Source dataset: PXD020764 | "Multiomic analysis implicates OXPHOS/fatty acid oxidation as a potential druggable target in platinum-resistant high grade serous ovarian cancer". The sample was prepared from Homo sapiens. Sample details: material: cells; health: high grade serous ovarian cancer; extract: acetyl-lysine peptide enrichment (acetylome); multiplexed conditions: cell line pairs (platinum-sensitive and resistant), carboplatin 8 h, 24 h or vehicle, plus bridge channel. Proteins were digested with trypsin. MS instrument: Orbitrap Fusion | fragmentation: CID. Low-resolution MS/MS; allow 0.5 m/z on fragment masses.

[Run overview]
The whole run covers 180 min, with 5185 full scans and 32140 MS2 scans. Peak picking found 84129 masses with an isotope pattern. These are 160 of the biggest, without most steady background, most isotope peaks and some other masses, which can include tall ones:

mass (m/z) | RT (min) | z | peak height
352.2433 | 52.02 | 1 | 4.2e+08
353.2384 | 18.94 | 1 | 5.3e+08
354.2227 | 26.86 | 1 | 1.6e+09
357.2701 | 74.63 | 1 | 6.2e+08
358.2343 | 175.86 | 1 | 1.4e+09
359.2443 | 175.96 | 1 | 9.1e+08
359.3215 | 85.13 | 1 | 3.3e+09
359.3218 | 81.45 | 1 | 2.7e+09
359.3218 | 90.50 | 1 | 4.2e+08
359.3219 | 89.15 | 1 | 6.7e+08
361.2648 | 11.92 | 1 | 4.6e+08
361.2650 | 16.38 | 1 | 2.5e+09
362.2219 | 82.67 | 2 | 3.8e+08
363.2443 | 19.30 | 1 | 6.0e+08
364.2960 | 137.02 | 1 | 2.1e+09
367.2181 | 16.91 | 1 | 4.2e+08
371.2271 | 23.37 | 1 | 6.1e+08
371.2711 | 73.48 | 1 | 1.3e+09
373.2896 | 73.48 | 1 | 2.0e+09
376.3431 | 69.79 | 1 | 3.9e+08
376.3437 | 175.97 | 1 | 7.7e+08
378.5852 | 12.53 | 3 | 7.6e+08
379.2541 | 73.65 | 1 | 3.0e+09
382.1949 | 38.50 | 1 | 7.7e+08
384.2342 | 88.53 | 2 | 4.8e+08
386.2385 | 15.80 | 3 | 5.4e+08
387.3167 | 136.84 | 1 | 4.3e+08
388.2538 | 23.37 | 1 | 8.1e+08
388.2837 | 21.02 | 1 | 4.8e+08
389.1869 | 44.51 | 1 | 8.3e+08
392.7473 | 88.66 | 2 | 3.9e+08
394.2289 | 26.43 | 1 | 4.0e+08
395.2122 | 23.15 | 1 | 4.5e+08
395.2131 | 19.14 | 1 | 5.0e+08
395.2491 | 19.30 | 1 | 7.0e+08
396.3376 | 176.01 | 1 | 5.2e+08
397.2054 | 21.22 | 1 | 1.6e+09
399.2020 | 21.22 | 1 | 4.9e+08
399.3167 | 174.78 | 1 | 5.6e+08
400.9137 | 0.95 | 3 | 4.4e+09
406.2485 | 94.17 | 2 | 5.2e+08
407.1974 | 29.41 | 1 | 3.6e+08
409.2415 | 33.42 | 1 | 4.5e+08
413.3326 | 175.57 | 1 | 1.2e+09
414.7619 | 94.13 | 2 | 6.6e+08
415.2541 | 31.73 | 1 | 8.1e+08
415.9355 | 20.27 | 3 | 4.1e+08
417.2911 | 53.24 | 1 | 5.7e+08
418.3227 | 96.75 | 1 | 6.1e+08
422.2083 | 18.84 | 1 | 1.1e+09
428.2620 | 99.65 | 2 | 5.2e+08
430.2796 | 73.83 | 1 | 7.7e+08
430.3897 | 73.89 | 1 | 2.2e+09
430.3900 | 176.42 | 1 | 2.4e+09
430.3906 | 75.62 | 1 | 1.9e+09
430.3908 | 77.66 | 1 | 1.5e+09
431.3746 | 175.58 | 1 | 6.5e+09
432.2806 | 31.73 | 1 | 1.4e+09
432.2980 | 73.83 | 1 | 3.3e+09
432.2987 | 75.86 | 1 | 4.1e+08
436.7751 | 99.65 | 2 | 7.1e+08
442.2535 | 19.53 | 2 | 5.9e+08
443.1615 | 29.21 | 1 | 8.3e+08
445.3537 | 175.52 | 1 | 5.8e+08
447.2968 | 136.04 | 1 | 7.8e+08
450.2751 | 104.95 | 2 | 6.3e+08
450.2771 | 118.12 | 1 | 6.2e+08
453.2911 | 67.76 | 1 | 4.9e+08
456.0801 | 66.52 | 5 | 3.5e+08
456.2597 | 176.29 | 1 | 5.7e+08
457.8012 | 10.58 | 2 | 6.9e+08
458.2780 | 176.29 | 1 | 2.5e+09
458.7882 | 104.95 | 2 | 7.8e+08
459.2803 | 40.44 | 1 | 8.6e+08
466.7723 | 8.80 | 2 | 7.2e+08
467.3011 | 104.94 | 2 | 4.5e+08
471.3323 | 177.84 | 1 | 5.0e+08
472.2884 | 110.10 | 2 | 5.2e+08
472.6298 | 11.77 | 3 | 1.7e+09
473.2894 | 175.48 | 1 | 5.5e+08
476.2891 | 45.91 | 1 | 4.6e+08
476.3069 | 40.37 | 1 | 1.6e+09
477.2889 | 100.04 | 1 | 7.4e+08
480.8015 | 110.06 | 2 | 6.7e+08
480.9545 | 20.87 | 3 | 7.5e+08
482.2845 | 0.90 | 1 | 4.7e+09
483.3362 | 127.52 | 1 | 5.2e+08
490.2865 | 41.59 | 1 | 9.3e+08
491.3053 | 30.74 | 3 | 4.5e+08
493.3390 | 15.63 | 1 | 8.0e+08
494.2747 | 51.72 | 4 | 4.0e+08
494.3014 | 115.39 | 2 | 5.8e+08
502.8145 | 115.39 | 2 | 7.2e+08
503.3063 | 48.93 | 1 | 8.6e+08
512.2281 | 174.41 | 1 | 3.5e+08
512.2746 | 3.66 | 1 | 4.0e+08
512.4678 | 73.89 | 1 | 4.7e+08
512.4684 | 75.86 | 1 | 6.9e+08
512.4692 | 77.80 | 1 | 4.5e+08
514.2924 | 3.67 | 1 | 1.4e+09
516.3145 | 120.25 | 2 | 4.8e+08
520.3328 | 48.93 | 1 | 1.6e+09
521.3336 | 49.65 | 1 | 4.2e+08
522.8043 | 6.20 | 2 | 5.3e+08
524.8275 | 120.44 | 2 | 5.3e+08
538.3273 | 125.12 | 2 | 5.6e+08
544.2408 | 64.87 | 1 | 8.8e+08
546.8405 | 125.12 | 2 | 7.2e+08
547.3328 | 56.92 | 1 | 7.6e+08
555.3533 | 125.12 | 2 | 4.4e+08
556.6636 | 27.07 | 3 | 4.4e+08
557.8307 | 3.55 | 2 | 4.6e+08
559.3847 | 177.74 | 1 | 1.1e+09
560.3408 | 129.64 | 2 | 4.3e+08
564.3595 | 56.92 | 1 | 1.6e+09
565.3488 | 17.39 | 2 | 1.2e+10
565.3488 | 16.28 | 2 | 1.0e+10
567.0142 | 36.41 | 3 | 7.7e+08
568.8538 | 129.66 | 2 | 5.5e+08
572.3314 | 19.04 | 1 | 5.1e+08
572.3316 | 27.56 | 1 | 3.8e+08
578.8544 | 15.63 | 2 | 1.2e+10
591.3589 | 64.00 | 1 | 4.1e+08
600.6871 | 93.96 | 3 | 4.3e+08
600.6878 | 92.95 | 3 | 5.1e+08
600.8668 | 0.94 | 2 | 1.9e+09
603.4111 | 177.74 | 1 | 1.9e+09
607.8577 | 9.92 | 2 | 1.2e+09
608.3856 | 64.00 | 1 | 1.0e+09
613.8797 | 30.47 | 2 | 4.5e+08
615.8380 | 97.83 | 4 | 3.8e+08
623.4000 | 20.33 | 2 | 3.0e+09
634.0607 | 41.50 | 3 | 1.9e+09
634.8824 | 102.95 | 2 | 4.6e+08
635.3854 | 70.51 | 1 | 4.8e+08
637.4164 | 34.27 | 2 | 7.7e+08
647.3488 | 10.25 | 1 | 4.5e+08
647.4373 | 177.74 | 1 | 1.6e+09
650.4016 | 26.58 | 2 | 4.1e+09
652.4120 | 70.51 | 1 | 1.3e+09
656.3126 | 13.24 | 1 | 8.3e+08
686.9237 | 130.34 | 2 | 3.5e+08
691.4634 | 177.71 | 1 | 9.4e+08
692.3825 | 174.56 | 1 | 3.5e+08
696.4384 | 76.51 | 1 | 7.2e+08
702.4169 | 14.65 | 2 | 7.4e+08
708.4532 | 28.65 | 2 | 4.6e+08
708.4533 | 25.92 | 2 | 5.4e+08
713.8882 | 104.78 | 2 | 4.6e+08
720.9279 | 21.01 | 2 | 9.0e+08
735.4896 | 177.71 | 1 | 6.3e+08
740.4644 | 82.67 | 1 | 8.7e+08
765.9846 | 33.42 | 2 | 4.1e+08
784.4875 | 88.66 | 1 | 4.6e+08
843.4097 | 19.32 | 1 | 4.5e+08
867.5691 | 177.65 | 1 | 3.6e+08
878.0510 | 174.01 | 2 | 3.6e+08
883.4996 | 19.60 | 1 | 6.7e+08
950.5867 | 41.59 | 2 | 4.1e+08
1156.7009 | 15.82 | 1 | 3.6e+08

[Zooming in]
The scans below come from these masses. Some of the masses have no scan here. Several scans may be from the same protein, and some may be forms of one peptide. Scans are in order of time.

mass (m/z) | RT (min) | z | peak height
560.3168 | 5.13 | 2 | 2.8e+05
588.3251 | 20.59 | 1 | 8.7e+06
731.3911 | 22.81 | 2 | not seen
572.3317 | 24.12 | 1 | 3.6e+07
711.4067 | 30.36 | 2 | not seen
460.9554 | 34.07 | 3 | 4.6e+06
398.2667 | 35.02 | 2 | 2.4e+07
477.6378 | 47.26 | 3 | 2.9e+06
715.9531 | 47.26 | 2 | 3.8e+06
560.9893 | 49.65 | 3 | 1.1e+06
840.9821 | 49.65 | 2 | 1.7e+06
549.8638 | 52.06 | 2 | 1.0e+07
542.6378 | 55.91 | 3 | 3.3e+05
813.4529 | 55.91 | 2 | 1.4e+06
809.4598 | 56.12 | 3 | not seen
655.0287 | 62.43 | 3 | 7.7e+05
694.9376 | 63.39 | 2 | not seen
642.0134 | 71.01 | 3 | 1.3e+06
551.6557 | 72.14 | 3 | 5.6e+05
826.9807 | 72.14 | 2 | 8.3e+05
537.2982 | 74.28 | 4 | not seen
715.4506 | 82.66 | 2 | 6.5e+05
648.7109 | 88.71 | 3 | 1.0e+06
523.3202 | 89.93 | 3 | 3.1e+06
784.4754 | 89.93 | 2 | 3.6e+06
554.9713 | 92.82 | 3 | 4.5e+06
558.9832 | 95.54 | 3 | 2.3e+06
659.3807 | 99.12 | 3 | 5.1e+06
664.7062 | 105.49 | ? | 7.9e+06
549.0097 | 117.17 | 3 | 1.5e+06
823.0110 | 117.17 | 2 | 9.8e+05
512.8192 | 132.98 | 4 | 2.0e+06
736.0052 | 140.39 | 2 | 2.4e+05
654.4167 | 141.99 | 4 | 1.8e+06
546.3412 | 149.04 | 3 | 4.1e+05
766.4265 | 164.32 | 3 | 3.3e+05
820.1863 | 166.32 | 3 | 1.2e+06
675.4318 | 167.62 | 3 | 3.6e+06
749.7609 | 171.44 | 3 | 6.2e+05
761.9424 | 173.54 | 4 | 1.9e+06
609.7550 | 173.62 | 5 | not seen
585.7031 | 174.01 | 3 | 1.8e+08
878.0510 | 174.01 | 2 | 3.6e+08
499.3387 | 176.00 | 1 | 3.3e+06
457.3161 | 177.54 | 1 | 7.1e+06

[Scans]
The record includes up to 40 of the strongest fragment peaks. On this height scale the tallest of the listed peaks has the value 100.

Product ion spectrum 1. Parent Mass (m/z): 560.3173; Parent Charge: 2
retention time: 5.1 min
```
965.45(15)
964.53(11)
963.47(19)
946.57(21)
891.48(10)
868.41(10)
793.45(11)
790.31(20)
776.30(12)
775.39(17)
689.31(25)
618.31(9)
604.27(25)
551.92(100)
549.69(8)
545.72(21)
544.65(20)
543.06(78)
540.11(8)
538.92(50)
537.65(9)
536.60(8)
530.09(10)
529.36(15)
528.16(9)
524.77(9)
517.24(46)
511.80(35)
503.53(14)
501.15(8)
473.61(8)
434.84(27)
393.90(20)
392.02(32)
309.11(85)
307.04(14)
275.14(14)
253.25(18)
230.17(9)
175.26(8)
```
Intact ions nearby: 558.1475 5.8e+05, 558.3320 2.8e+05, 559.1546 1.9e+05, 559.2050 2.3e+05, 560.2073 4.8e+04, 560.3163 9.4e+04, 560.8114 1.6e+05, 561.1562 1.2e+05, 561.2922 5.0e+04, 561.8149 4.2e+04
Fragment annotation: none
Candidate sequences: not identified

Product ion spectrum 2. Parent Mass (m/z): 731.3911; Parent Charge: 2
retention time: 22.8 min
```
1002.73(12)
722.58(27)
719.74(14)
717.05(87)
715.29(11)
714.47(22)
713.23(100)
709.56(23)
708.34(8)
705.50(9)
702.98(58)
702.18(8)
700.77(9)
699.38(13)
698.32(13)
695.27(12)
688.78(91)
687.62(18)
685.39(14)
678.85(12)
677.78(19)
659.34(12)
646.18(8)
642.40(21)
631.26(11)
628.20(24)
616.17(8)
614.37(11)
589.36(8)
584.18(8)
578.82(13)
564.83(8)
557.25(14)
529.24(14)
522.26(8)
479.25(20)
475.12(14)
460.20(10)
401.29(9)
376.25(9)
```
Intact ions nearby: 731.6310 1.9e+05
Fragment annotation: none
Candidate sequences: no confident match

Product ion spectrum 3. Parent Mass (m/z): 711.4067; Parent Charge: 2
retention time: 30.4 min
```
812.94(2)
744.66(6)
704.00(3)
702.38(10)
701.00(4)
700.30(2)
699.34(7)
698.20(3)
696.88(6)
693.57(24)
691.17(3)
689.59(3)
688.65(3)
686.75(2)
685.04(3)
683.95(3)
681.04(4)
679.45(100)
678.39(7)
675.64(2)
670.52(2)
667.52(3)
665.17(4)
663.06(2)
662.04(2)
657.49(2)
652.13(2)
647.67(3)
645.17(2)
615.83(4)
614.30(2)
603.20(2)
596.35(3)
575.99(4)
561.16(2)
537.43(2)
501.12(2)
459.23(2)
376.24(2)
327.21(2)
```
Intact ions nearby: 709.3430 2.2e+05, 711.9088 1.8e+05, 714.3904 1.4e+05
Fragment annotation: 678.39 b4, 702.38 p-H2O^2, 744.66 y4
Candidate sequences:
- [TMT6plex]-EGM[Oxidation]DVVK[Acetyl]K[TMT6plex] | 90%
Source protein: Peptidyl-prolyl cis-trans isomerase F, mitochondrial (PPIF, P30405)

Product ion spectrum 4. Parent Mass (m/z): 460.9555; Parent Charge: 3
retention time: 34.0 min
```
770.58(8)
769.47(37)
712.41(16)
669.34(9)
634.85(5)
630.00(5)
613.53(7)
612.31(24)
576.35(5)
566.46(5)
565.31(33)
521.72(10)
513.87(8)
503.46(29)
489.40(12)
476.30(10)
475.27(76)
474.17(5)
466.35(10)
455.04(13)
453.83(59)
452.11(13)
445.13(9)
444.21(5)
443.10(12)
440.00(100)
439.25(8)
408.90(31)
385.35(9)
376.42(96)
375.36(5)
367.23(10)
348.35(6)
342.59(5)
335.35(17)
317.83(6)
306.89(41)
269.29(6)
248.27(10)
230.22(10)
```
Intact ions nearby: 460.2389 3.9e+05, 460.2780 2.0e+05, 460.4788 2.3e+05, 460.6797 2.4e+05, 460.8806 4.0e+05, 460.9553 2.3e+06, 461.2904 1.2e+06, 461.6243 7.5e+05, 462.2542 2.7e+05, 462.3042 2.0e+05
Fragment annotation: 306.89 y3^2, 335.35 y4^2, 367.23 b1, 376.42 y1, 385.35 b5^2, 408.90 y5^2, 453.83 b6^2, 466.35 b2, 475.27 y2, 476.30 y2 13C, 503.46 b7^2, 565.31 b3, 566.46 b3 13C, 612.31 y3, 669.34 y4, 712.41 b4, 769.47 b5, 770.58 b5 13C
Candidate sequences:
- [TMT6plex]-HVVFGHVK[TMT6plex] | 99%
Source protein: Peptidyl-prolyl cis-trans isomerase F, mitochondrial (PPIF, P30405)

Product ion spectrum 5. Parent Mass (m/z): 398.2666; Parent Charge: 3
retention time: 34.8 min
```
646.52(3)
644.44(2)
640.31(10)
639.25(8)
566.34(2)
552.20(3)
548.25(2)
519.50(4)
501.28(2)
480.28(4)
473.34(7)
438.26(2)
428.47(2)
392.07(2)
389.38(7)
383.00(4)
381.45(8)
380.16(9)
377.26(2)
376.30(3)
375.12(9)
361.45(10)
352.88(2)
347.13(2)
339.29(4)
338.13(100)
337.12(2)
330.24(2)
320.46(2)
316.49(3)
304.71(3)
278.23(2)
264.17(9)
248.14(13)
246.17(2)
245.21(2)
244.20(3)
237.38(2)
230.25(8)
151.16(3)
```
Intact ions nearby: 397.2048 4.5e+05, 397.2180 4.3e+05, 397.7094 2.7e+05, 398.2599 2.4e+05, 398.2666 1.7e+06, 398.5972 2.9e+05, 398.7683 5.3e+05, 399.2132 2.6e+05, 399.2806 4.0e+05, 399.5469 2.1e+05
Fragment annotation: none
Candidate sequences: no peptide assigned

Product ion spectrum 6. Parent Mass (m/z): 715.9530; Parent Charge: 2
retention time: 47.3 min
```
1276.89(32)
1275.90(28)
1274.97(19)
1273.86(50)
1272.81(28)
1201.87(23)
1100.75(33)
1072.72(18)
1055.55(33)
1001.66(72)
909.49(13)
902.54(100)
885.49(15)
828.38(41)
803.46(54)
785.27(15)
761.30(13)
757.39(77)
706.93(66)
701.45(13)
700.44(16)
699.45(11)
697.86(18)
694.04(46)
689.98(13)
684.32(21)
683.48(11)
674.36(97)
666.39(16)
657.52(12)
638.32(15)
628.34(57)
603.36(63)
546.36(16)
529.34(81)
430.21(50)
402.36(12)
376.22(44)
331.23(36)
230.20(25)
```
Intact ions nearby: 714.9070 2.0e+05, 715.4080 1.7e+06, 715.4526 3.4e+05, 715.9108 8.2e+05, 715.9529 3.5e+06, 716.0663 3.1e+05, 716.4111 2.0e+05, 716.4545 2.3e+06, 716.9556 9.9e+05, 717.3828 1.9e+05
Fragment annotation: 331.23 b1, 376.22 y1, 402.36 y5^2 or a2, 430.21 b2, 529.34 b3, 546.36 y2, 603.36 y3, 628.34 b4, 674.36 y4, 706.93 p-H2O^2, 757.39 b5, 803.46 y5, 828.38 b6, 885.49 b7, 902.54 y6, 1001.66 y7, 1055.55 b8, 1100.75 y8
Candidate sequences:
- [TMT6plex]-TVVVEAGK[Acetyl]K[TMT6plex] | 99%
Source protein: TOX high mobility group box family member 4 (TOX4, O94842)

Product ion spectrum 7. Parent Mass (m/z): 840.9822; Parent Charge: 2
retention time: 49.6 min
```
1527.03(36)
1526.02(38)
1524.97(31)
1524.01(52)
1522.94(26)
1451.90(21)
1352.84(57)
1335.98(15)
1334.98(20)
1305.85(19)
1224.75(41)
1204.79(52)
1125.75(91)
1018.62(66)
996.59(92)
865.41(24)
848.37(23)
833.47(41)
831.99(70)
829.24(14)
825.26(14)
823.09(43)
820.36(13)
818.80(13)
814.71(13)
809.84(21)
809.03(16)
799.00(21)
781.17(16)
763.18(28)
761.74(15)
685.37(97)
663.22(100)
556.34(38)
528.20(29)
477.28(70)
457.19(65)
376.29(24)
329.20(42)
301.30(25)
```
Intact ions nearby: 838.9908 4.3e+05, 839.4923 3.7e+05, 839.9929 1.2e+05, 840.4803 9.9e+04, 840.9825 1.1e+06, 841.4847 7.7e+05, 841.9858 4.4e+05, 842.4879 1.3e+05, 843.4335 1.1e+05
Fragment annotation: 301.30 a1, 329.20 b1, 376.29 y1, 457.19 b2, 477.28 y2, 556.34 b3, 663.22 y4, 685.37 b4, 831.99 p-H2O^2, 833.47 y5, 848.37 b5, 996.59 y6, 1018.62 b6, 1125.75 y7, 1224.75 y8, 1305.85 b9, 1352.84 y9
Candidate sequences:
- [TMT6plex]-VQVEYK[Acetyl]GETK[TMT6plex] | 99%
Source protein: Heat shock cognate 71 kDa protein (HSPA8, P11142) (or a close relative)

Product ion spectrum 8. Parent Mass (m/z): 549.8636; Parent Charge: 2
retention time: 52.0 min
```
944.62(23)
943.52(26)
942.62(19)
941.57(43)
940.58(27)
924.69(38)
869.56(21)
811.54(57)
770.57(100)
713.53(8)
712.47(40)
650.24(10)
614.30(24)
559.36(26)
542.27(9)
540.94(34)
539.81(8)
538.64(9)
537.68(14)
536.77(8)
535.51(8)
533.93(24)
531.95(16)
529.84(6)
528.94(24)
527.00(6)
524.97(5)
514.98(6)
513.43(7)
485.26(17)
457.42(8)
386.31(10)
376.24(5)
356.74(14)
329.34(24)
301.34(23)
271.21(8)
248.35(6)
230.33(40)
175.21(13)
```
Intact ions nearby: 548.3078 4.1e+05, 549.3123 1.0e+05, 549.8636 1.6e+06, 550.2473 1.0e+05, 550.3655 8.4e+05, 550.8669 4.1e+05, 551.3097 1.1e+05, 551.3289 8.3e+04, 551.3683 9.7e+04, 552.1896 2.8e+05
Fragment annotation: 175.21 y1, 271.21 y2-NH3, 301.34 a1, 329.34 b1, 356.74 b5^2, 386.31 b2, 457.42 a3, 485.26 b3, 540.94 p-H2O^2, 542.27 b4, 614.30 y5, 712.47 b5, 713.53 y6, 770.57 y7, 811.54 b6, 924.69 b7
Candidate sequences:
- [TMT6plex]-VGVGK[Acetyl]VIR | 99%
Source protein: Peptidyl-prolyl cis-trans isomerase FKBP3 (FKBP3, Q00688)

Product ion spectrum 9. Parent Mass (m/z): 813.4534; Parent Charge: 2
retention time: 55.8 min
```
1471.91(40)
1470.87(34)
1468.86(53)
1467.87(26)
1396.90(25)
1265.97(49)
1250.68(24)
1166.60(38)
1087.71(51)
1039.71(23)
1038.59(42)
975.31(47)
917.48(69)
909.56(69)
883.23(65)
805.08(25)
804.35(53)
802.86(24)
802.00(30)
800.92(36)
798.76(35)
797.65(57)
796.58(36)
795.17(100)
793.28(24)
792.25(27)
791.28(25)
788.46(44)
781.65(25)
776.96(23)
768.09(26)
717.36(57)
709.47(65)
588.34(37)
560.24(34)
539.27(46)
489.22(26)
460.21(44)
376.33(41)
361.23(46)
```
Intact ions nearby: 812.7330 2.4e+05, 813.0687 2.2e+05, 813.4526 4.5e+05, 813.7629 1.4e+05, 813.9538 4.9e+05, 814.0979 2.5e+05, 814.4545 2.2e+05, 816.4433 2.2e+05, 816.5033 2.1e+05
Fragment annotation: 361.23 b1, 376.33 y1, 460.21 b2, 539.27 y2, 560.24 a3, 588.34 b3, 709.47 y3, 717.36 b4, 788.46 b5, 804.35 p-H2O^2, 909.56 y5, 917.48 b6, 1038.59 y6, 1039.71 y6 13C, 1087.71 b7, 1166.60 y7, 1250.68 b8
Candidate sequences:
- [TMT6plex]-MVQEAEK[Acetyl]YK[TMT6plex] | 99%
Source protein: Heat shock cognate 71 kDa protein (HSPA8, P11142) (or a close relative)

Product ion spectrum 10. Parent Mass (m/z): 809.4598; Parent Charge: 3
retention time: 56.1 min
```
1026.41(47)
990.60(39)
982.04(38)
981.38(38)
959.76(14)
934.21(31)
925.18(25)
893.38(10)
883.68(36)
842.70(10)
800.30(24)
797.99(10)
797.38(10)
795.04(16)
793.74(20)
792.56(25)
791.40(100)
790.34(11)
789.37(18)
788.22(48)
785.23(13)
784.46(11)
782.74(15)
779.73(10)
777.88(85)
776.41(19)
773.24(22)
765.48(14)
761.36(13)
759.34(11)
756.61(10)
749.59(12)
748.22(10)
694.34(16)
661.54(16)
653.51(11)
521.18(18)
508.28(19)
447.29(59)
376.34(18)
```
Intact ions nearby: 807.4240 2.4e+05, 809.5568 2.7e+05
Fragment annotation: 376.34 y1, 447.29 y2, 661.54 y4, 883.68 b13^2, 925.18 b14-H2O^2, 934.21 b14^2, 981.38 y15^2, 990.60 b15^2, 1026.41 b16^2
Candidate sequences:
- [TMT6plex]-HVVQSISTQQEK[Acetyl]ETIAK[TMT6plex] | 90%
Source protein: ATP synthase peripheral stalk subunit b, mitochondrial (ATP5PB, P24539)

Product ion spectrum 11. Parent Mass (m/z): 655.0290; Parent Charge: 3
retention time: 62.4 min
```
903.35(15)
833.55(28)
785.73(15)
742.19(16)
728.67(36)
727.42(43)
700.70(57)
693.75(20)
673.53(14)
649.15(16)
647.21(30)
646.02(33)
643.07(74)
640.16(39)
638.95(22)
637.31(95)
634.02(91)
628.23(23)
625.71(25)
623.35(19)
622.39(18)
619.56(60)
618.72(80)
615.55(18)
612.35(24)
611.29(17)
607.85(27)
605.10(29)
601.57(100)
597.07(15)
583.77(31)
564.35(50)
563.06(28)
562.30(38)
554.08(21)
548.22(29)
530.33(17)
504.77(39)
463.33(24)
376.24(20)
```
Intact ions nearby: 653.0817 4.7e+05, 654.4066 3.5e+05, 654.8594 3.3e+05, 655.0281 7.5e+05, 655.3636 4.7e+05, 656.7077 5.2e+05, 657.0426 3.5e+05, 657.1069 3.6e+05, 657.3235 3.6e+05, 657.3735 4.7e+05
Fragment annotation: 376.24 y1, 463.33 y2, 562.30 b7^2, 564.35 y3, 618.72 b8^2, 649.15 p-H2O^3, 700.70 b9^2, 727.42 y4
Candidate sequences:
- [TMT6plex]-REMVSQYLYTSK[TMT6plex] | 75%
Source protein: Protein diaphanous homolog 1 (DIAPH1, O60610), if the peptide is right

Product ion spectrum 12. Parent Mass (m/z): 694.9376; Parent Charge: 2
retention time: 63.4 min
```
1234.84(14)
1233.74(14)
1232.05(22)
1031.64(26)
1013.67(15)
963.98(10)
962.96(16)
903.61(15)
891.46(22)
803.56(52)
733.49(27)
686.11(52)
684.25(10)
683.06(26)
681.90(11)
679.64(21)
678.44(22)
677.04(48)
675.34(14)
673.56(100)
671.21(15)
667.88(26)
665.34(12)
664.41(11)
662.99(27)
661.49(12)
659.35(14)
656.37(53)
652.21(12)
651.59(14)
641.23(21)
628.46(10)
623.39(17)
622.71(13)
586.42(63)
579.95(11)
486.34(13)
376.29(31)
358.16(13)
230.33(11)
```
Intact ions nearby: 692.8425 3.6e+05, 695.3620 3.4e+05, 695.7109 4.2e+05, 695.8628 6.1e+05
Fragment annotation: 358.16 b1, 376.29 y1, 486.34 b3, 586.42 y3, 628.46 a4, 656.37 b4, 686.11 p-H2O^2, 733.49 y4, 803.56 b5, 903.61 y5, 1013.67 b7, 1031.64 y7
Candidate sequences:
- [TMT6plex]-QGAK[Acetyl]FPIK[TMT6plex] | 99%
Source protein: Proto-oncogene tyrosine-protein kinase Src (SRC, P12931) (or a close relative)

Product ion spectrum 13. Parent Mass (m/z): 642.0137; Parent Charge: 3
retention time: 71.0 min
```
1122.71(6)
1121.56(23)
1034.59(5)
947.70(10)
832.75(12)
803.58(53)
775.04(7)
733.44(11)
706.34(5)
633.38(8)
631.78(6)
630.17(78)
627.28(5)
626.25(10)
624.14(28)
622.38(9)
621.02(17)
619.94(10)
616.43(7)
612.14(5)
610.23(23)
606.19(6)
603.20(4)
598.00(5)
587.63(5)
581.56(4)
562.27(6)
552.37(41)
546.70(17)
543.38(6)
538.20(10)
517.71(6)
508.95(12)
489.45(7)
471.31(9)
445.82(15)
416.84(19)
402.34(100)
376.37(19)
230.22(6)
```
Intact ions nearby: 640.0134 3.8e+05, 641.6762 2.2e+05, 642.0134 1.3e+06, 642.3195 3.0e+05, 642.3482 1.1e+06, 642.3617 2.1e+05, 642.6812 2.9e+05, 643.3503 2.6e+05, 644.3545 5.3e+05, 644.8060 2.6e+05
Fragment annotation: 376.37 y1, 402.34 y4^2, 416.84 b5^2, 445.82 y5^2, 489.45 y6^2, 508.95 b7-H2O^2, 546.70 y2 or y7^2, 552.37 b8-H2O^2, 587.63 y8-H2O^2, 610.23 b9^2, 706.34 y3, 733.44 b4, 775.04 b11^2, 803.58 y4, 832.75 b5, 947.70 b6, 1034.59 b7, 1121.56 b8, 1122.71 b8 13C
Candidate sequences:
- [TMT6plex]-NFELVDSSPC[Carbamidomethyl]K[Acetyl]K[TMT6plex] | 99%
Source protein: Serine/threonine-protein kinase greatwall (MASTL, Q96GX5)

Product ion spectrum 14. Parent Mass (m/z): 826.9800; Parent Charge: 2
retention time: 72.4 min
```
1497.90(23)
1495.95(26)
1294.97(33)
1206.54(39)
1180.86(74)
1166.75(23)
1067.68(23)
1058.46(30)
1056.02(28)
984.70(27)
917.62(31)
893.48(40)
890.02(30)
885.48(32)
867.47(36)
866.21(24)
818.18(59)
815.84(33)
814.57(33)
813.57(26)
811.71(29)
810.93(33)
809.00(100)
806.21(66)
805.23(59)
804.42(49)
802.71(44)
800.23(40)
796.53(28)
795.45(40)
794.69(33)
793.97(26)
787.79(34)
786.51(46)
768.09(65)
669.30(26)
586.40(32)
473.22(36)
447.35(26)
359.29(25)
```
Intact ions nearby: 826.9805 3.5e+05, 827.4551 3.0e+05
Fragment annotation: 359.29 b1, 473.22 b2, 586.40 y4, 669.30 b4, 786.51 y6, 818.18 p-H2O^2, 867.47 b6, 885.48 y7, 984.70 y8, 1067.68 b8, 1180.86 y10, 1294.97 y11
Candidate sequences:
- [TMT6plex]-ENPVVVAEK[Acetyl]IQR | 99%
Source protein: AN1-type zinc finger protein 5 (ZFAND5, O76080)

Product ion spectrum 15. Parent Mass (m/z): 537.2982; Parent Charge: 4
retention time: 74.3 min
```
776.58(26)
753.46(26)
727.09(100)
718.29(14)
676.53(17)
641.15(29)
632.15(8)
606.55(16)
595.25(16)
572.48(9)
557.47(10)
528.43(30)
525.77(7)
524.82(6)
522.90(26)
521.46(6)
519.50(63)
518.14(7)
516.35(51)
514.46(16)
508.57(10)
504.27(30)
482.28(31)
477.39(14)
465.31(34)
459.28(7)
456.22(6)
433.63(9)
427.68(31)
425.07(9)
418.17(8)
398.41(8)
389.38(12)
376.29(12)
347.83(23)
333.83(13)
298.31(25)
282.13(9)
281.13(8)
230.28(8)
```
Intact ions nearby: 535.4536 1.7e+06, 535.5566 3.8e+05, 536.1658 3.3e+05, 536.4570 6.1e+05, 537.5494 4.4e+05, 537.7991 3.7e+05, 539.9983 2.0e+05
Fragment annotation: 298.31 b3^2, 347.83 b4^2, 376.29 y1, 398.41 b5^2, 427.68 y8^3 or b9^3, 465.31 b10^3, 477.39 y2, 482.28 b2, 518.14 y11^3, 572.48 b8^2, 641.15 y8^2 or b9^2, 676.53 y9^2, 727.09 y10^2, 753.46 y4, 776.58 y11^2
Candidate sequences:
- [TMT6plex]-DHLVTAYNHLFETK[TMT6plex] | 99%
Source protein: Peptidyl-prolyl cis-trans isomerase FKBP3 (FKBP3, Q00688)

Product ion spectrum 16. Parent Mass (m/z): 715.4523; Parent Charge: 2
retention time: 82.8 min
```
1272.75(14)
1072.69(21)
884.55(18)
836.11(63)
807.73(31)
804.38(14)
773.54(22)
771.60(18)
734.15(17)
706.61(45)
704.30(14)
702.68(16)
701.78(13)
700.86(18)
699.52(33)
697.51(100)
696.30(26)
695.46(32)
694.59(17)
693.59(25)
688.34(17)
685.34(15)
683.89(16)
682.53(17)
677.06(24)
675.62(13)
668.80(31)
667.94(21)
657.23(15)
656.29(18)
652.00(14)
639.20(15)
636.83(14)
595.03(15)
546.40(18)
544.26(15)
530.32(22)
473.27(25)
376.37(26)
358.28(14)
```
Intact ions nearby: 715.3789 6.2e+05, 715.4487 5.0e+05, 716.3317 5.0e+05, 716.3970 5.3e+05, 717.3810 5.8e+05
Fragment annotation: 358.28 b1, 376.37 y1, 544.26 b2, 546.40 y2, 706.61 p-H2O^2, 771.60 b4, 773.54 y4, 884.55 b5, 1072.69 y6
Candidate sequences:
- [TMT6plex]-QWINLK[Acetyl]K[TMT6plex] | 99%
Source protein: ERI1 exoribonuclease 3 (ERI3, O43414)

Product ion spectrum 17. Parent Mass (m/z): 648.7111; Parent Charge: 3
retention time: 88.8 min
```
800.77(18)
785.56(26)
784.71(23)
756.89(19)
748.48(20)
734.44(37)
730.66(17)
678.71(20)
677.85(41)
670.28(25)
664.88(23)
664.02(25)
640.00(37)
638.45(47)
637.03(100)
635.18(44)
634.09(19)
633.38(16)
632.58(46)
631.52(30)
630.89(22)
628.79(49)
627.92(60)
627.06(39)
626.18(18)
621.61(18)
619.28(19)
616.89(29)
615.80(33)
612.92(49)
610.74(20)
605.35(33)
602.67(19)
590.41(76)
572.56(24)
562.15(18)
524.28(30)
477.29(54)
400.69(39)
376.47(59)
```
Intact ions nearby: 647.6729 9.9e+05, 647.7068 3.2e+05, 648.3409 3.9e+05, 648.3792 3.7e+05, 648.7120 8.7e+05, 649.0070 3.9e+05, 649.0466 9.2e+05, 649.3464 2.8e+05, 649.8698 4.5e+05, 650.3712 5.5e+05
Fragment annotation: 376.47 y1, 477.29 y2, 590.41 y3, 621.61 b8^2, 677.85 b9^2, 734.44 b10^2, 800.77 y5
Candidate sequences:
- [TMT6plex]-ELEK[Acetyl]VC[Carbamidomethyl]NPIITK[TMT6plex] | 90%
Source protein: Heat shock cognate 71 kDa protein (HSPA8, P11142)

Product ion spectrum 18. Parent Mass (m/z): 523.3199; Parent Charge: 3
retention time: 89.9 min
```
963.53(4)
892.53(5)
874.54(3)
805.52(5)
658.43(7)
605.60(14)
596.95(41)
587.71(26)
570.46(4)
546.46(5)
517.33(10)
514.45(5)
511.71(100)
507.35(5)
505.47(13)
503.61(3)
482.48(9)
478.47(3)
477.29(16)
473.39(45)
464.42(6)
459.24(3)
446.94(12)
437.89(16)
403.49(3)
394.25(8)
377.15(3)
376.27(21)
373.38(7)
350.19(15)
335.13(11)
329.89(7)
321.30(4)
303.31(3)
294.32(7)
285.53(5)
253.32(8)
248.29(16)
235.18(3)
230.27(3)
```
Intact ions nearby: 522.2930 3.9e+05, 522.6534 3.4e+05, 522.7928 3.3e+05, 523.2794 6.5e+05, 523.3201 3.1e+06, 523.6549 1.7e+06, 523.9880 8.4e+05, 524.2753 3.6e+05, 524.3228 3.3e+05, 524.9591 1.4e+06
Fragment annotation: 303.31 y3^2, 376.27 y1, 377.15 y1 13C, 394.25 b5-H2O^2, 403.49 b5^2, 437.89 b6-H2O^2, 446.94 b6^2 or y6-H2O^2, 459.24 y2-H2O, 473.39 b7-H2O^2, 477.29 y2, 478.47 y2 13C, 482.48 b7^2, 517.33 p-H2O^3, 546.46 b8^2, 587.71 b9-H2O^2, 596.95 b9^2, 805.52 b5, 874.54 b6-H2O, 892.53 b6, 963.53 b7
Candidate sequences:
- [TMT6plex]-LTLTFSAQTK[TMT6plex] | 99%
Source protein: Protein diaphanous homolog 1 (DIAPH1, O60610)

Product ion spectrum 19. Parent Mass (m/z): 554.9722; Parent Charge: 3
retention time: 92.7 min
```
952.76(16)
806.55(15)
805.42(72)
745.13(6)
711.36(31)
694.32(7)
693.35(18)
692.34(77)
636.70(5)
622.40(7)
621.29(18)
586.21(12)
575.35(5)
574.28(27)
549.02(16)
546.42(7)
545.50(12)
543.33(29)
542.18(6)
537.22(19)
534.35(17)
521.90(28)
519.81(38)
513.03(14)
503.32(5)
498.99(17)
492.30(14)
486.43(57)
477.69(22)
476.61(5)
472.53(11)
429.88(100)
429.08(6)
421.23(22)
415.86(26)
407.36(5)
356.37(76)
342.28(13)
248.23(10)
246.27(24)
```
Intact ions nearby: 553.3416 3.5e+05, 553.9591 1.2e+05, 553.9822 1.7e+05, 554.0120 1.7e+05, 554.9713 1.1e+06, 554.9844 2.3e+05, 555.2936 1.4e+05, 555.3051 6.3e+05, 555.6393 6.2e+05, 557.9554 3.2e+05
Fragment annotation: 356.37 b4^2, 429.88 b5^2, 476.61 y7^2, 477.69 b6-NH3^2 or b6-H2O^2, 486.43 b6^2, 492.30 y3, 521.90 b7^2, 545.50 y8^2, 549.02 p-H2O^3, 574.28 b3, 575.35 b3 13C, 586.21 b8^2, 621.29 y4, 622.40 y4 13C, 692.34 y5, 711.36 b4, 745.13 b10^2, 805.42 y6, 806.55 y6 13C
Candidate sequences:
- [TMT6plex]-MVNHFIAEFK[Acetyl]R | 99%
Source protein: Heat shock cognate 71 kDa protein (HSPA8, P11142)

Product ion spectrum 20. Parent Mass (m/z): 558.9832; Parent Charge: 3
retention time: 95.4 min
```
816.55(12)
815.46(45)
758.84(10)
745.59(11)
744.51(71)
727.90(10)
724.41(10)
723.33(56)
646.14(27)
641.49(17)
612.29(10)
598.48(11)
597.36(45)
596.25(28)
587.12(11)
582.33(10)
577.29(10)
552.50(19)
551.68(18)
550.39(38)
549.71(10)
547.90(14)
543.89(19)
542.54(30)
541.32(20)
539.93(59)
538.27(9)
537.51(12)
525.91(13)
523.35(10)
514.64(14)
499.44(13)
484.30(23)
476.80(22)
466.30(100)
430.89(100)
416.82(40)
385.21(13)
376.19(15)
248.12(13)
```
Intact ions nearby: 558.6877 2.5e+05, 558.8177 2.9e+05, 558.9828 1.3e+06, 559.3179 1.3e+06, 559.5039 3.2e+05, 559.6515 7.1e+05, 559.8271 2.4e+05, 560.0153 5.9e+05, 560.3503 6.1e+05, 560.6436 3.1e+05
Fragment annotation: 385.21 y3, 430.89 b5^2, 466.30 b6^2 or y4-H2O, 476.80 y8^2, 484.30 y4, 539.93 b7^2, 582.33 a3, 596.25 b8^2, 597.36 y5, 598.48 y5 13C, 646.14 b9^2, 723.33 b4, 724.41 b4 13C, 744.51 y6, 745.59 y6 13C, 815.46 y7, 816.55 y7 13C
Candidate sequences:
- [TMT6plex]-C[Carbamidomethyl]YGLHAFIVPIR | 99%
Source protein: Peroxisomal acyl-coenzyme A oxidase 1 (ACOX1, Q15067)

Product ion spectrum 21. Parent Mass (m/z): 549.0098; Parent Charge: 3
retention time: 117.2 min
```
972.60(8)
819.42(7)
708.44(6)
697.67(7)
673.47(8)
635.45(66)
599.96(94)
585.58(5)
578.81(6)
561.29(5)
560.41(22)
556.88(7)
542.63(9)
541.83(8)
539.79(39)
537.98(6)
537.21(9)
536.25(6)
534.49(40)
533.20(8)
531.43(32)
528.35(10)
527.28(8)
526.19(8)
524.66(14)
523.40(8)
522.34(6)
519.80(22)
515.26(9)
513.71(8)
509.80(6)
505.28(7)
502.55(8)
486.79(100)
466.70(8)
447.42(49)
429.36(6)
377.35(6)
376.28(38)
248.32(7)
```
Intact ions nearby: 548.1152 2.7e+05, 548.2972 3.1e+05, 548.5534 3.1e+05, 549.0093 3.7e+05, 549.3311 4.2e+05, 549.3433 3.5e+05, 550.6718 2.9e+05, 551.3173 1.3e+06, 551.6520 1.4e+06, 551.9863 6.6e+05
Fragment annotation: 376.28 y1, 377.35 y1 13C, 429.36 y2-H2O, 447.42 y2, 486.79 b6^2, 534.49 b7-H2O^2, 560.41 y3, 561.29 y3 13C, 599.96 b8^2, 635.45 b9^2, 673.47 y4, 972.60 b6
Candidate sequences:
- [TMT6plex]-C[Carbamidomethyl]IADLK[Acetyl]LLAK[TMT6plex] | 98%
Source protein: ATP synthase peripheral stalk subunit b, mitochondrial (ATP5PB, P24539)

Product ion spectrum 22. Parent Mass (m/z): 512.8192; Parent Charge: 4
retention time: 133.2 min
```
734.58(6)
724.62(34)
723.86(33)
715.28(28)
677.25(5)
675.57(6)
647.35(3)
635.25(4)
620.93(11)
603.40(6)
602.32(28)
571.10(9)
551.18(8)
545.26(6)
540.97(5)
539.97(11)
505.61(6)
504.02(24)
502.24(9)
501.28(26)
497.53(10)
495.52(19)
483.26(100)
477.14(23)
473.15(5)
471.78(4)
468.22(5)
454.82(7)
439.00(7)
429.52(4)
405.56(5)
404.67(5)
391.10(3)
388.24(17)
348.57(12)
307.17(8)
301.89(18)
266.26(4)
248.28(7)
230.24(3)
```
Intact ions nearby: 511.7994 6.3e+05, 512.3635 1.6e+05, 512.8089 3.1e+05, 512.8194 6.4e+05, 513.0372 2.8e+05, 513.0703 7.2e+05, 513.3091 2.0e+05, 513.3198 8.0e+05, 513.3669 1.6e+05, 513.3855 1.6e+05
Fragment annotation: 301.89 b4^2, 388.24 b2, 468.22 y3, 483.26 y8^2 or y13^3, 501.28 b3, 502.24 b3 13C, 539.97 y9^2, 602.32 b4, 603.40 b4 13C, 675.57 y12^2, 723.86 y13^2
Candidate sequences:
- [TMT6plex]-ASITPGTILIILTGRHR | 99%
Source protein: Large ribosomal subunit protein eL6 (RPL6, Q02878)

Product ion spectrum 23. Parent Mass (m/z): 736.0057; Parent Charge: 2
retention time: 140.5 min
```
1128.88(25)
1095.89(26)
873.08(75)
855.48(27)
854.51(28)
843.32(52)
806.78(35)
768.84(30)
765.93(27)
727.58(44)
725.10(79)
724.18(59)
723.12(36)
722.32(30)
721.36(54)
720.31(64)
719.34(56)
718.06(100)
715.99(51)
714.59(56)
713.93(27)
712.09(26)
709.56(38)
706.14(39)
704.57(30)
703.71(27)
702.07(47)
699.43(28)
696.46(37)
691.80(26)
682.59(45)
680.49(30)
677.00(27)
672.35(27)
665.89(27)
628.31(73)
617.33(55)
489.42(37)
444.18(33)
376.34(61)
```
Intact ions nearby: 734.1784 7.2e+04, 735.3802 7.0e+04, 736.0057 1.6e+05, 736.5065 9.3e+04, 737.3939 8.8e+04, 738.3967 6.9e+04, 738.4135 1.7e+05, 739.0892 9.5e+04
Fragment annotation: 376.34 y1, 444.18 b2, 489.42 y2, 617.33 y3, 628.31 b4, 843.32 y5, 854.51 b6, 1095.89 b8, 1128.88 y8
Candidate sequences:
- [TMT6plex]-LTAILLQIK[TMT6plex] | 99%
Source protein: Protein lin-9 homolog (LIN9, Q5TKA1)

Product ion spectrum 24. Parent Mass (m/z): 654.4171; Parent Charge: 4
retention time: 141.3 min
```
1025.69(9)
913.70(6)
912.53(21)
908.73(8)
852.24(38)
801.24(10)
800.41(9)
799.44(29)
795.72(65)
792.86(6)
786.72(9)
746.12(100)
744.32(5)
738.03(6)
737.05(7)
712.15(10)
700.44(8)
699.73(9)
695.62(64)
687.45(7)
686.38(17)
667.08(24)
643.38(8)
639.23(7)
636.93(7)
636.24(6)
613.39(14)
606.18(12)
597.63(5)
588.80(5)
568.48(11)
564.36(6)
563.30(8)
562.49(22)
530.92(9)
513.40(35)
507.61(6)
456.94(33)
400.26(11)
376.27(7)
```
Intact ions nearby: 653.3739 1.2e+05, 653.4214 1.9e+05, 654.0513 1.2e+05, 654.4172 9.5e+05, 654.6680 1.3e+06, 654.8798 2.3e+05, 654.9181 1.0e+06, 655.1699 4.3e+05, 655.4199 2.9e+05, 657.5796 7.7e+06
Fragment annotation: 400.26 b6^2, 456.94 b7^2, 513.40 b8^2, 530.92 y14^3, 568.48 y15^3, 606.18 y16^3, 613.39 b10^2, 667.08 y11^2, 686.38 b5, 687.45 b5 13C, 695.62 y12^2, 737.05 y13-H2O^2, 746.12 y13^2, 786.72 y14-H2O^2, 795.72 y14^2, 799.44 b6, 800.41 b6 13C, 852.24 y15^2, 908.73 y16^2, 912.53 b7, 913.70 b7 13C, 1025.69 b8
Candidate sequences:
- [TMT6plex]-QLASGLLLVTGPLVLNRVPLRR | 90%
Source protein: Large ribosomal subunit protein eL6 (RPL6, Q02878)

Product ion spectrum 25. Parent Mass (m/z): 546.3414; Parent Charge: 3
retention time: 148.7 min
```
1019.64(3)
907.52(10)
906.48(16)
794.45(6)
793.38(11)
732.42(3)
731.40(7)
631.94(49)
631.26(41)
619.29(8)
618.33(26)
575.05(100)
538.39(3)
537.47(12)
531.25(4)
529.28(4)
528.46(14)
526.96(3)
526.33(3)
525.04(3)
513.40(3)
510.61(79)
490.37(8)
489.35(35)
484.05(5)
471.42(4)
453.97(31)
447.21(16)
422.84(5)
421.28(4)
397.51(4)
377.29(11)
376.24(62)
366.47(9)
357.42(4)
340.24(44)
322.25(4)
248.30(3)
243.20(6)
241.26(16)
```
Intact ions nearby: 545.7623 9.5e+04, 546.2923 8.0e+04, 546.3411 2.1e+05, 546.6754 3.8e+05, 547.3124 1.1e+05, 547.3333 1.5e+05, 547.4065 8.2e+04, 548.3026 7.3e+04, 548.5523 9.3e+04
Fragment annotation: 366.47 y4^2, 376.24 y1, 377.29 y1 13C, 422.84 y5^2, 453.97 b5^2, 489.35 y2, 490.37 y2 13C, 510.61 b6^2, 575.05 b7^2, 618.33 y3, 619.29 y3 13C, 631.26 b8^2, 731.40 y4, 732.42 y4 13C, 793.38 b4, 794.45 b4 13C, 906.48 b5, 907.52 b5 13C, 1019.64 b6
Candidate sequences:
- [TMT6plex]-TYWIIIELK[TMT6plex] | 99%
Source protein: Epithelial cell adhesion molecule (EPCAM, P16422)

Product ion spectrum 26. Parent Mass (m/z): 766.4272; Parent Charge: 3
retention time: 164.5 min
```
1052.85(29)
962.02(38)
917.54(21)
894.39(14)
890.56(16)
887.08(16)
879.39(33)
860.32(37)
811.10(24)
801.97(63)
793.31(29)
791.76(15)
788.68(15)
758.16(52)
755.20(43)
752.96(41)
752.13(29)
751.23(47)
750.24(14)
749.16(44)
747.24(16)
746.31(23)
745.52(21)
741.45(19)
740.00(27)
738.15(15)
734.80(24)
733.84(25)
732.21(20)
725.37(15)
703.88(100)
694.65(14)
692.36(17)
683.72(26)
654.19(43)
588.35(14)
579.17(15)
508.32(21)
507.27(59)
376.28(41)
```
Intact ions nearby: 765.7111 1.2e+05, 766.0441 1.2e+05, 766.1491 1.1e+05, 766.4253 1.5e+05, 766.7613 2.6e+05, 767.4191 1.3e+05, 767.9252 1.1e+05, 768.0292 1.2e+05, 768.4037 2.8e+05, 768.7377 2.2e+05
Fragment annotation: none
Candidate sequences: no confident match

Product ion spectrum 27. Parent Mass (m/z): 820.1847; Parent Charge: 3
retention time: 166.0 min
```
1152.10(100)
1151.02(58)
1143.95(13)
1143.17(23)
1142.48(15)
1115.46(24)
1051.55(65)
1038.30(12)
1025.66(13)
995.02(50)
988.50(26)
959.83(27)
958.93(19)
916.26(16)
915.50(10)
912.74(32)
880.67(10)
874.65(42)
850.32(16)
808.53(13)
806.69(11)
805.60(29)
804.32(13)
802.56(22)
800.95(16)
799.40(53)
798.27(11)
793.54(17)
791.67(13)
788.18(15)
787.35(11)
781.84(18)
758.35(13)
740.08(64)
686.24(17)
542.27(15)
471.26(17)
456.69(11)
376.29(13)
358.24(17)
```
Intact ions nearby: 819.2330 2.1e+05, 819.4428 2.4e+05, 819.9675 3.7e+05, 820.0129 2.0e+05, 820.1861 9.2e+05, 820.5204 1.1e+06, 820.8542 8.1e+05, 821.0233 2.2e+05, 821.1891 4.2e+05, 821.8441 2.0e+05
Against scan 24, this peptide measures about 156.11 Da lighter. Shared peaks include scan 24's b5, b6 and b8.
Fragment annotation: 358.24 b1, 471.26 b2, 542.27 b3, 686.24 b5, 799.40 b6, 915.50 y17^2, 958.93 y18^2, 988.50 b17^2, 995.02 y19^2, 1025.66 b8, 1051.55 y20^2, 1143.17 b20^2
Candidate sequences:
- [TMT6plex]-QLASGLLLVTGPLVLNRVPLR | 99%
Source protein: Large ribosomal subunit protein eL6 (RPL6, Q02878)

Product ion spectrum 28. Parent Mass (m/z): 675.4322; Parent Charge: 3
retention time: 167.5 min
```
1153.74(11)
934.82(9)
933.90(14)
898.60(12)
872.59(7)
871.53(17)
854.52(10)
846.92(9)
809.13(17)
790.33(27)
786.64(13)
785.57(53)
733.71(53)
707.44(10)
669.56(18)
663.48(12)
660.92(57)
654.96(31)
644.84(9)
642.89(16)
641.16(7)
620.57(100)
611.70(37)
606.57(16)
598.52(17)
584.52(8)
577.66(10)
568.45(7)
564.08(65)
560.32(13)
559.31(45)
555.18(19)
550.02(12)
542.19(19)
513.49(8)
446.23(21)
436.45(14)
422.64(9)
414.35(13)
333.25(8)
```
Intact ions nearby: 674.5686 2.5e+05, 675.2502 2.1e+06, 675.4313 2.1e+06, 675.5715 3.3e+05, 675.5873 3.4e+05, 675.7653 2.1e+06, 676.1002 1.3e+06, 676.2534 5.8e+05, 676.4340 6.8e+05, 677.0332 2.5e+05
Fragment annotation: 333.25 y3, 436.45 b6^2, 446.23 y4, 513.49 b8^2, 542.19 y5-NH3 or a3, 559.31 y5, 560.32 y5 13C, 564.08 b9^2, 568.45 y11-H2O^2, 577.66 y11^2, 620.57 b10^2, 669.56 p-H2O^3, 733.71 b12^2, 785.57 y7, 786.64 y7 13C, 790.33 b13^2, 846.92 b14^2, 854.52 b6-NH3, 871.53 b6, 872.59 b6 13C, 898.60 y8, 1153.74 y11
Candidate sequences:
- [TMT6plex]-LRASITPGTILIILTGR | 90%
Source protein: Large ribosomal subunit protein eL6 (RPL6, Q02878)

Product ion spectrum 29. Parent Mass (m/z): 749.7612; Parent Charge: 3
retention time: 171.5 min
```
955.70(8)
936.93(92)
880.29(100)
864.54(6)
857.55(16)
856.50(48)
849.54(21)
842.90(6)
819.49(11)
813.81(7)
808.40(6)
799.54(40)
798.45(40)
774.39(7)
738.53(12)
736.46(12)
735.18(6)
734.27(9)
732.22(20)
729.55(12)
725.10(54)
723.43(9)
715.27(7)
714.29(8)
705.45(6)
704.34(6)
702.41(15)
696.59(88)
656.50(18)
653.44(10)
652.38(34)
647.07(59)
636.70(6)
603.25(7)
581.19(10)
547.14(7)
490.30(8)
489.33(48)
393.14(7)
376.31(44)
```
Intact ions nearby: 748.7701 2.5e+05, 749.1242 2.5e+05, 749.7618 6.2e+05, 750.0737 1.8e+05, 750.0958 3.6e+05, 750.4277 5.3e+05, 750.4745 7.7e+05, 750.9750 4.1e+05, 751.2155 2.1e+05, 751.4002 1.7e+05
Fragment annotation: 376.31 y1, 393.14 b1, 489.33 y2, 581.19 b8^2, 603.25 b3, 647.07 b9^2, 652.38 y3, 653.44 y3 13C, 656.50 y9^2, 696.59 b10^2, 702.41 b4, 725.10 b11^2, 798.45 b12^2, 799.54 y4, 849.54 b5, 856.50 y5, 857.55 y5 13C, 880.29 b13^2, 936.93 b14^2, 955.70 y6
Candidate sequences:
- [TMT6plex]-YPLVFSPQMVGFYIK[TMT6plex] | 99%
Source protein: Small subunit processome component 20 homolog (UTP20, O75691)

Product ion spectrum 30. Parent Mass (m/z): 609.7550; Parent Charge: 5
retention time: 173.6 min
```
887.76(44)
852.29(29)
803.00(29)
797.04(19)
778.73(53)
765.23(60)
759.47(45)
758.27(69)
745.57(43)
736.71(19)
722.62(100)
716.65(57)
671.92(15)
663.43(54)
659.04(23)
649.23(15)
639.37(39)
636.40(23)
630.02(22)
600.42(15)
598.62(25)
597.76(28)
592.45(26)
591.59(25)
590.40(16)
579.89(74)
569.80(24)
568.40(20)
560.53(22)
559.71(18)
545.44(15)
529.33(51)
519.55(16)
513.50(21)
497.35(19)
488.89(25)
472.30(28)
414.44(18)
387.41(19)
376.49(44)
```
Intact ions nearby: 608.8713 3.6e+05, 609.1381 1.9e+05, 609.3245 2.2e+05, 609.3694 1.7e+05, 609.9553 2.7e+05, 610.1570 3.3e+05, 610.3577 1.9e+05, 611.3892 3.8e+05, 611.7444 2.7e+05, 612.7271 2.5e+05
Fragment annotation: 376.49 y1, 387.41 y4^2, 414.44 b2, 472.30 y6^2, 513.50 y2, 529.33 y7^2, 579.89 y8^2, 592.45 y3-H2O, 636.40 y9^2, 639.37 b4, 649.23 y15^3, 671.92 y10^2, 722.62 y17^3, 745.57 y11^2, 765.23 y18^3, 778.73 b12^2, 803.00 y19^3, 852.29 b13^2, 887.76 b14^2
Candidate sequences:
- [TMT6plex]-AIPQLQGYLRSVFALTNGIYPHK[TMT6plex] | 99%
Source protein: Large ribosomal subunit protein eL6 (RPL6, Q02878)

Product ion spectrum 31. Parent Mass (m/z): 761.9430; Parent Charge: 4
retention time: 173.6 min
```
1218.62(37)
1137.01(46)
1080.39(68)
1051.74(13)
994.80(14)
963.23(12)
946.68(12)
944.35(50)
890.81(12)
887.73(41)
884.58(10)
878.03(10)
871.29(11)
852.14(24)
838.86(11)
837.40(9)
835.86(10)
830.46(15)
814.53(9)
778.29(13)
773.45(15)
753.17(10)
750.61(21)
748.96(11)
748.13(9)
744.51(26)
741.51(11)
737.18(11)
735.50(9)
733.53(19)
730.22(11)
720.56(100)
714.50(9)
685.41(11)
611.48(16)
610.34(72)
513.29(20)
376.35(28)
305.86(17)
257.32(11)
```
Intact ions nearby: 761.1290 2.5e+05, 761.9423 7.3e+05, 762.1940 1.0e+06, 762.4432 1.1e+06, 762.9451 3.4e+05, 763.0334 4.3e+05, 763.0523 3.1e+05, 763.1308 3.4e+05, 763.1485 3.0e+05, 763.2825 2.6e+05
The same neutral mass as scan 30, at another charge and at about the same time. The peaks in common include scan 30's b12^2, b13^2, b14^2, y1 and y2.
Fragment annotation: 257.32 y2^2, 305.86 y3^2, 376.35 y1, 513.29 y2, 610.34 y3, 611.48 y3 13C, 685.41 b10^2, 735.50 b5-NH3, 773.45 y4, 778.29 b12^2, 838.86 y13^2, 852.14 b13^2, 878.03 y21^3, 887.73 b14^2, 890.81 b22^3, 944.35 b15^2, 994.80 b16^2, 1051.74 b17^2, 1080.39 b18^2, 1137.01 b19^2, 1218.62 b20^2
Candidate sequences:
- [TMT6plex]-AIPQLQGYLRSVFALTNGIYPHK[TMT6plex] | 99%
Source protein: Large ribosomal subunit protein eL6 (RPL6, Q02878)

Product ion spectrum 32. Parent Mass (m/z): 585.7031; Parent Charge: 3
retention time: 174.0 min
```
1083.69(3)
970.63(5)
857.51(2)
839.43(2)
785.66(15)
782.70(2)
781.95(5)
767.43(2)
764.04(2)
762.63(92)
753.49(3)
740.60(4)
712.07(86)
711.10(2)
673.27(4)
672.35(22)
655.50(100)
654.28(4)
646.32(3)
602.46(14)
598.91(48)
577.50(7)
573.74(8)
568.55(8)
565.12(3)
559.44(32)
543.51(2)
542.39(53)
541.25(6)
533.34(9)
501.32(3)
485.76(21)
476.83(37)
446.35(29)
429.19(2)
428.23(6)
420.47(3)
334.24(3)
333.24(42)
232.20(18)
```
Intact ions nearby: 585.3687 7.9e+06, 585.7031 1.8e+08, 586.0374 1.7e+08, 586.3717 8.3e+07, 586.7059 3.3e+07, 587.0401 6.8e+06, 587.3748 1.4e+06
Relative to scan 28, the neutral mass is about 269.19 Da lighter. Recurring here: scan 28's y3, y4, y5, y7 and y11^2. Shifted by that mass, divided by the ion's charge: that scan's b6 to 602.46 (b4 here), b10^2 to 485.76 (b8^2 here), b12^2 to 598.91 (b10^2 here), b13^2 to 655.50 (b11^2 here), b14^2 to 712.07 (b12^2 here).
Fragment annotation: 232.20 y2, 333.24 y3, 420.47 b7-H2O^2, 428.23 y4-H2O, 429.19 y4-H2O 13C, 446.35 y4, 476.83 b8-H2O^2, 485.76 b8^2, 501.32 b3, 533.34 b9-H2O^2, 542.39 b9^2, 559.44 y5, 568.55 y11-H2O^2, 577.50 y11^2, 598.91 b10^2, 602.46 b4, 655.50 b11^2, 672.35 y6, 673.27 y6 13C, 712.07 b12^2, 762.63 b13^2, 781.95 b14-H2O^2, 785.66 y7, 857.51 b7, 970.63 b8, 1083.69 b9
Candidate sequences:
- [TMT6plex]-ASITPGTILIILTGR | 99%
Source protein: Large ribosomal subunit protein eL6 (RPL6, Q02878)

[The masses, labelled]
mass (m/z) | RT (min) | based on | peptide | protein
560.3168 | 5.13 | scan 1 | unassigned | -
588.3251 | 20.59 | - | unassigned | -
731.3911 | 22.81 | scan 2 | unassigned | -
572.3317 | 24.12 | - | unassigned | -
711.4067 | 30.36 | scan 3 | [TMT6plex]-EGM[Oxidation]DVVK[Acetyl]K[TMT6plex] | PPIF
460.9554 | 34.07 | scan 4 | [TMT6plex]-HVVFGHVK[TMT6plex] | PPIF
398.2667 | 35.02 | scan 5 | unassigned | -
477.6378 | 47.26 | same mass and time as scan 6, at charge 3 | [TMT6plex]-TVVVEAGK[Acetyl]K[TMT6plex] | TOX4
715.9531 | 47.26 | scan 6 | [TMT6plex]-TVVVEAGK[Acetyl]K[TMT6plex] | TOX4
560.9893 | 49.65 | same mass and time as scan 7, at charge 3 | [TMT6plex]-VQVEYK[Acetyl]GETK[TMT6plex] | HSPA8 (or a close relative)
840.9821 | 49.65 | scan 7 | [TMT6plex]-VQVEYK[Acetyl]GETK[TMT6plex] | HSPA8 (or a close relative)
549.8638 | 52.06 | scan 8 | [TMT6plex]-VGVGK[Acetyl]VIR | FKBP3
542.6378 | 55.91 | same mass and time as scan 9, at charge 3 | [TMT6plex]-MVQEAEK[Acetyl]YK[TMT6plex] | HSPA8 (or a close relative)
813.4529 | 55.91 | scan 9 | [TMT6plex]-MVQEAEK[Acetyl]YK[TMT6plex] | HSPA8 (or a close relative)
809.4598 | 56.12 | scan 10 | [TMT6plex]-HVVQSISTQQEK[Acetyl]ETIAK[TMT6plex] | ATP5PB
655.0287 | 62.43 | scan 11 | [TMT6plex]-REMVSQYLYTSK[TMT6plex] (uncertain) | DIAPH1, if the peptide is right
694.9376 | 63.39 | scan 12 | [TMT6plex]-QGAK[Acetyl]FPIK[TMT6plex] | SRC (or a close relative)
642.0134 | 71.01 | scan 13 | [TMT6plex]-NFELVDSSPC[Carbamidomethyl]K[Acetyl]K[TMT6plex] | MASTL
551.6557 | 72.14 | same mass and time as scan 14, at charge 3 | [TMT6plex]-ENPVVVAEK[Acetyl]IQR | ZFAND5
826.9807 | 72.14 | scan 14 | [TMT6plex]-ENPVVVAEK[Acetyl]IQR | ZFAND5
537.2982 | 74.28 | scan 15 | [TMT6plex]-DHLVTAYNHLFETK[TMT6plex] | FKBP3
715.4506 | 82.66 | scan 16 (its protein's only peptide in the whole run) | [TMT6plex]-QWINLK[Acetyl]K[TMT6plex] | ERI3 (rests on one peptide)
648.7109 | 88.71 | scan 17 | [TMT6plex]-ELEK[Acetyl]VC[Carbamidomethyl]NPIITK[TMT6plex] | HSPA8
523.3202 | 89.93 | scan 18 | [TMT6plex]-LTLTFSAQTK[TMT6plex] | DIAPH1
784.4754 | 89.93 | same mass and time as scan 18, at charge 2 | [TMT6plex]-LTLTFSAQTK[TMT6plex] | DIAPH1
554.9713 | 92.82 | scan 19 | [TMT6plex]-MVNHFIAEFK[Acetyl]R | HSPA8
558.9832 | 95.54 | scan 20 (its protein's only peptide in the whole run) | [TMT6plex]-C[Carbamidomethyl]YGLHAFIVPIR | ACOX1 (rests on one peptide)
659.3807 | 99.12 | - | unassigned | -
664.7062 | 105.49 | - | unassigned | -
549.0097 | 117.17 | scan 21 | [TMT6plex]-C[Carbamidomethyl]IADLK[Acetyl]LLAK[TMT6plex] | ATP5PB
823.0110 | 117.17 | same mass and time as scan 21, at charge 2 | [TMT6plex]-C[Carbamidomethyl]IADLK[Acetyl]LLAK[TMT6plex] | ATP5PB
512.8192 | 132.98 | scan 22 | [TMT6plex]-ASITPGTILIILTGRHR | RPL6
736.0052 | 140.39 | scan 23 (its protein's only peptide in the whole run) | [TMT6plex]-LTAILLQIK[TMT6plex] | LIN9 (rests on one peptide)
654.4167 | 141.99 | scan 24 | [TMT6plex]-QLASGLLLVTGPLVLNRVPLRR | RPL6
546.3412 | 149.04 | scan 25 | [TMT6plex]-TYWIIIELK[TMT6plex] | EPCAM
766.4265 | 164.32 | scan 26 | unassigned | -
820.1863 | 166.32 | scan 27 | [TMT6plex]-QLASGLLLVTGPLVLNRVPLR | RPL6
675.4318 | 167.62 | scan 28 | [TMT6plex]-LRASITPGTILIILTGR | RPL6
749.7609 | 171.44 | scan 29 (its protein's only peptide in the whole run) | [TMT6plex]-YPLVFSPQMVGFYIK[TMT6plex] | UTP20 (rests on one peptide)
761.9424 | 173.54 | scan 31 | [TMT6plex]-AIPQLQGYLRSVFALTNGIYPHK[TMT6plex] | RPL6
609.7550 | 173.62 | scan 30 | [TMT6plex]-AIPQLQGYLRSVFALTNGIYPHK[TMT6plex] | RPL6
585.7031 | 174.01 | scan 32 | [TMT6plex]-ASITPGTILIILTGR | RPL6
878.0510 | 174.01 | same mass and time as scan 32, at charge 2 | [TMT6plex]-ASITPGTILIILTGR | RPL6
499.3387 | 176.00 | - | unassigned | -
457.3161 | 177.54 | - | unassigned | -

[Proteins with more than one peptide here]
- Scans 3 and 4: 2 peptides of Peptidyl-prolyl cis-trans isomerase F, mitochondrial (PPIF, P30405). These scans cover residues 168-183 of its 207 residues.
- Scans 7, 9, 17 and 19: 4 peptides of Heat shock cognate 71 kDa protein (HSPA8, P11142). These scans cover residues 103-112, 237-247, 518-526 and 598-609 of its 646 residues. 2 of the peptides could also come from a close relative.
- Scans 8 and 15: 2 peptides of Peptidyl-prolyl cis-trans isomerase FKBP3 (FKBP3, Q00688). These scans cover residues 57-70 and 166-173 of its 224 residues.
- Scans 10 and 21: 2 peptides of ATP synthase peripheral stalk subunit b, mitochondrial (ATP5PB, P24539). These scans cover residues 222-248 of its 256 residues.
- Scans 22, 24, 27, 28, 30, 31 and 32: 6 peptides of Large ribosomal subunit protein eL6 (RPL6, Q02878). These scans cover residues 140-158, 167-188 and 263-285 of its 288 residues.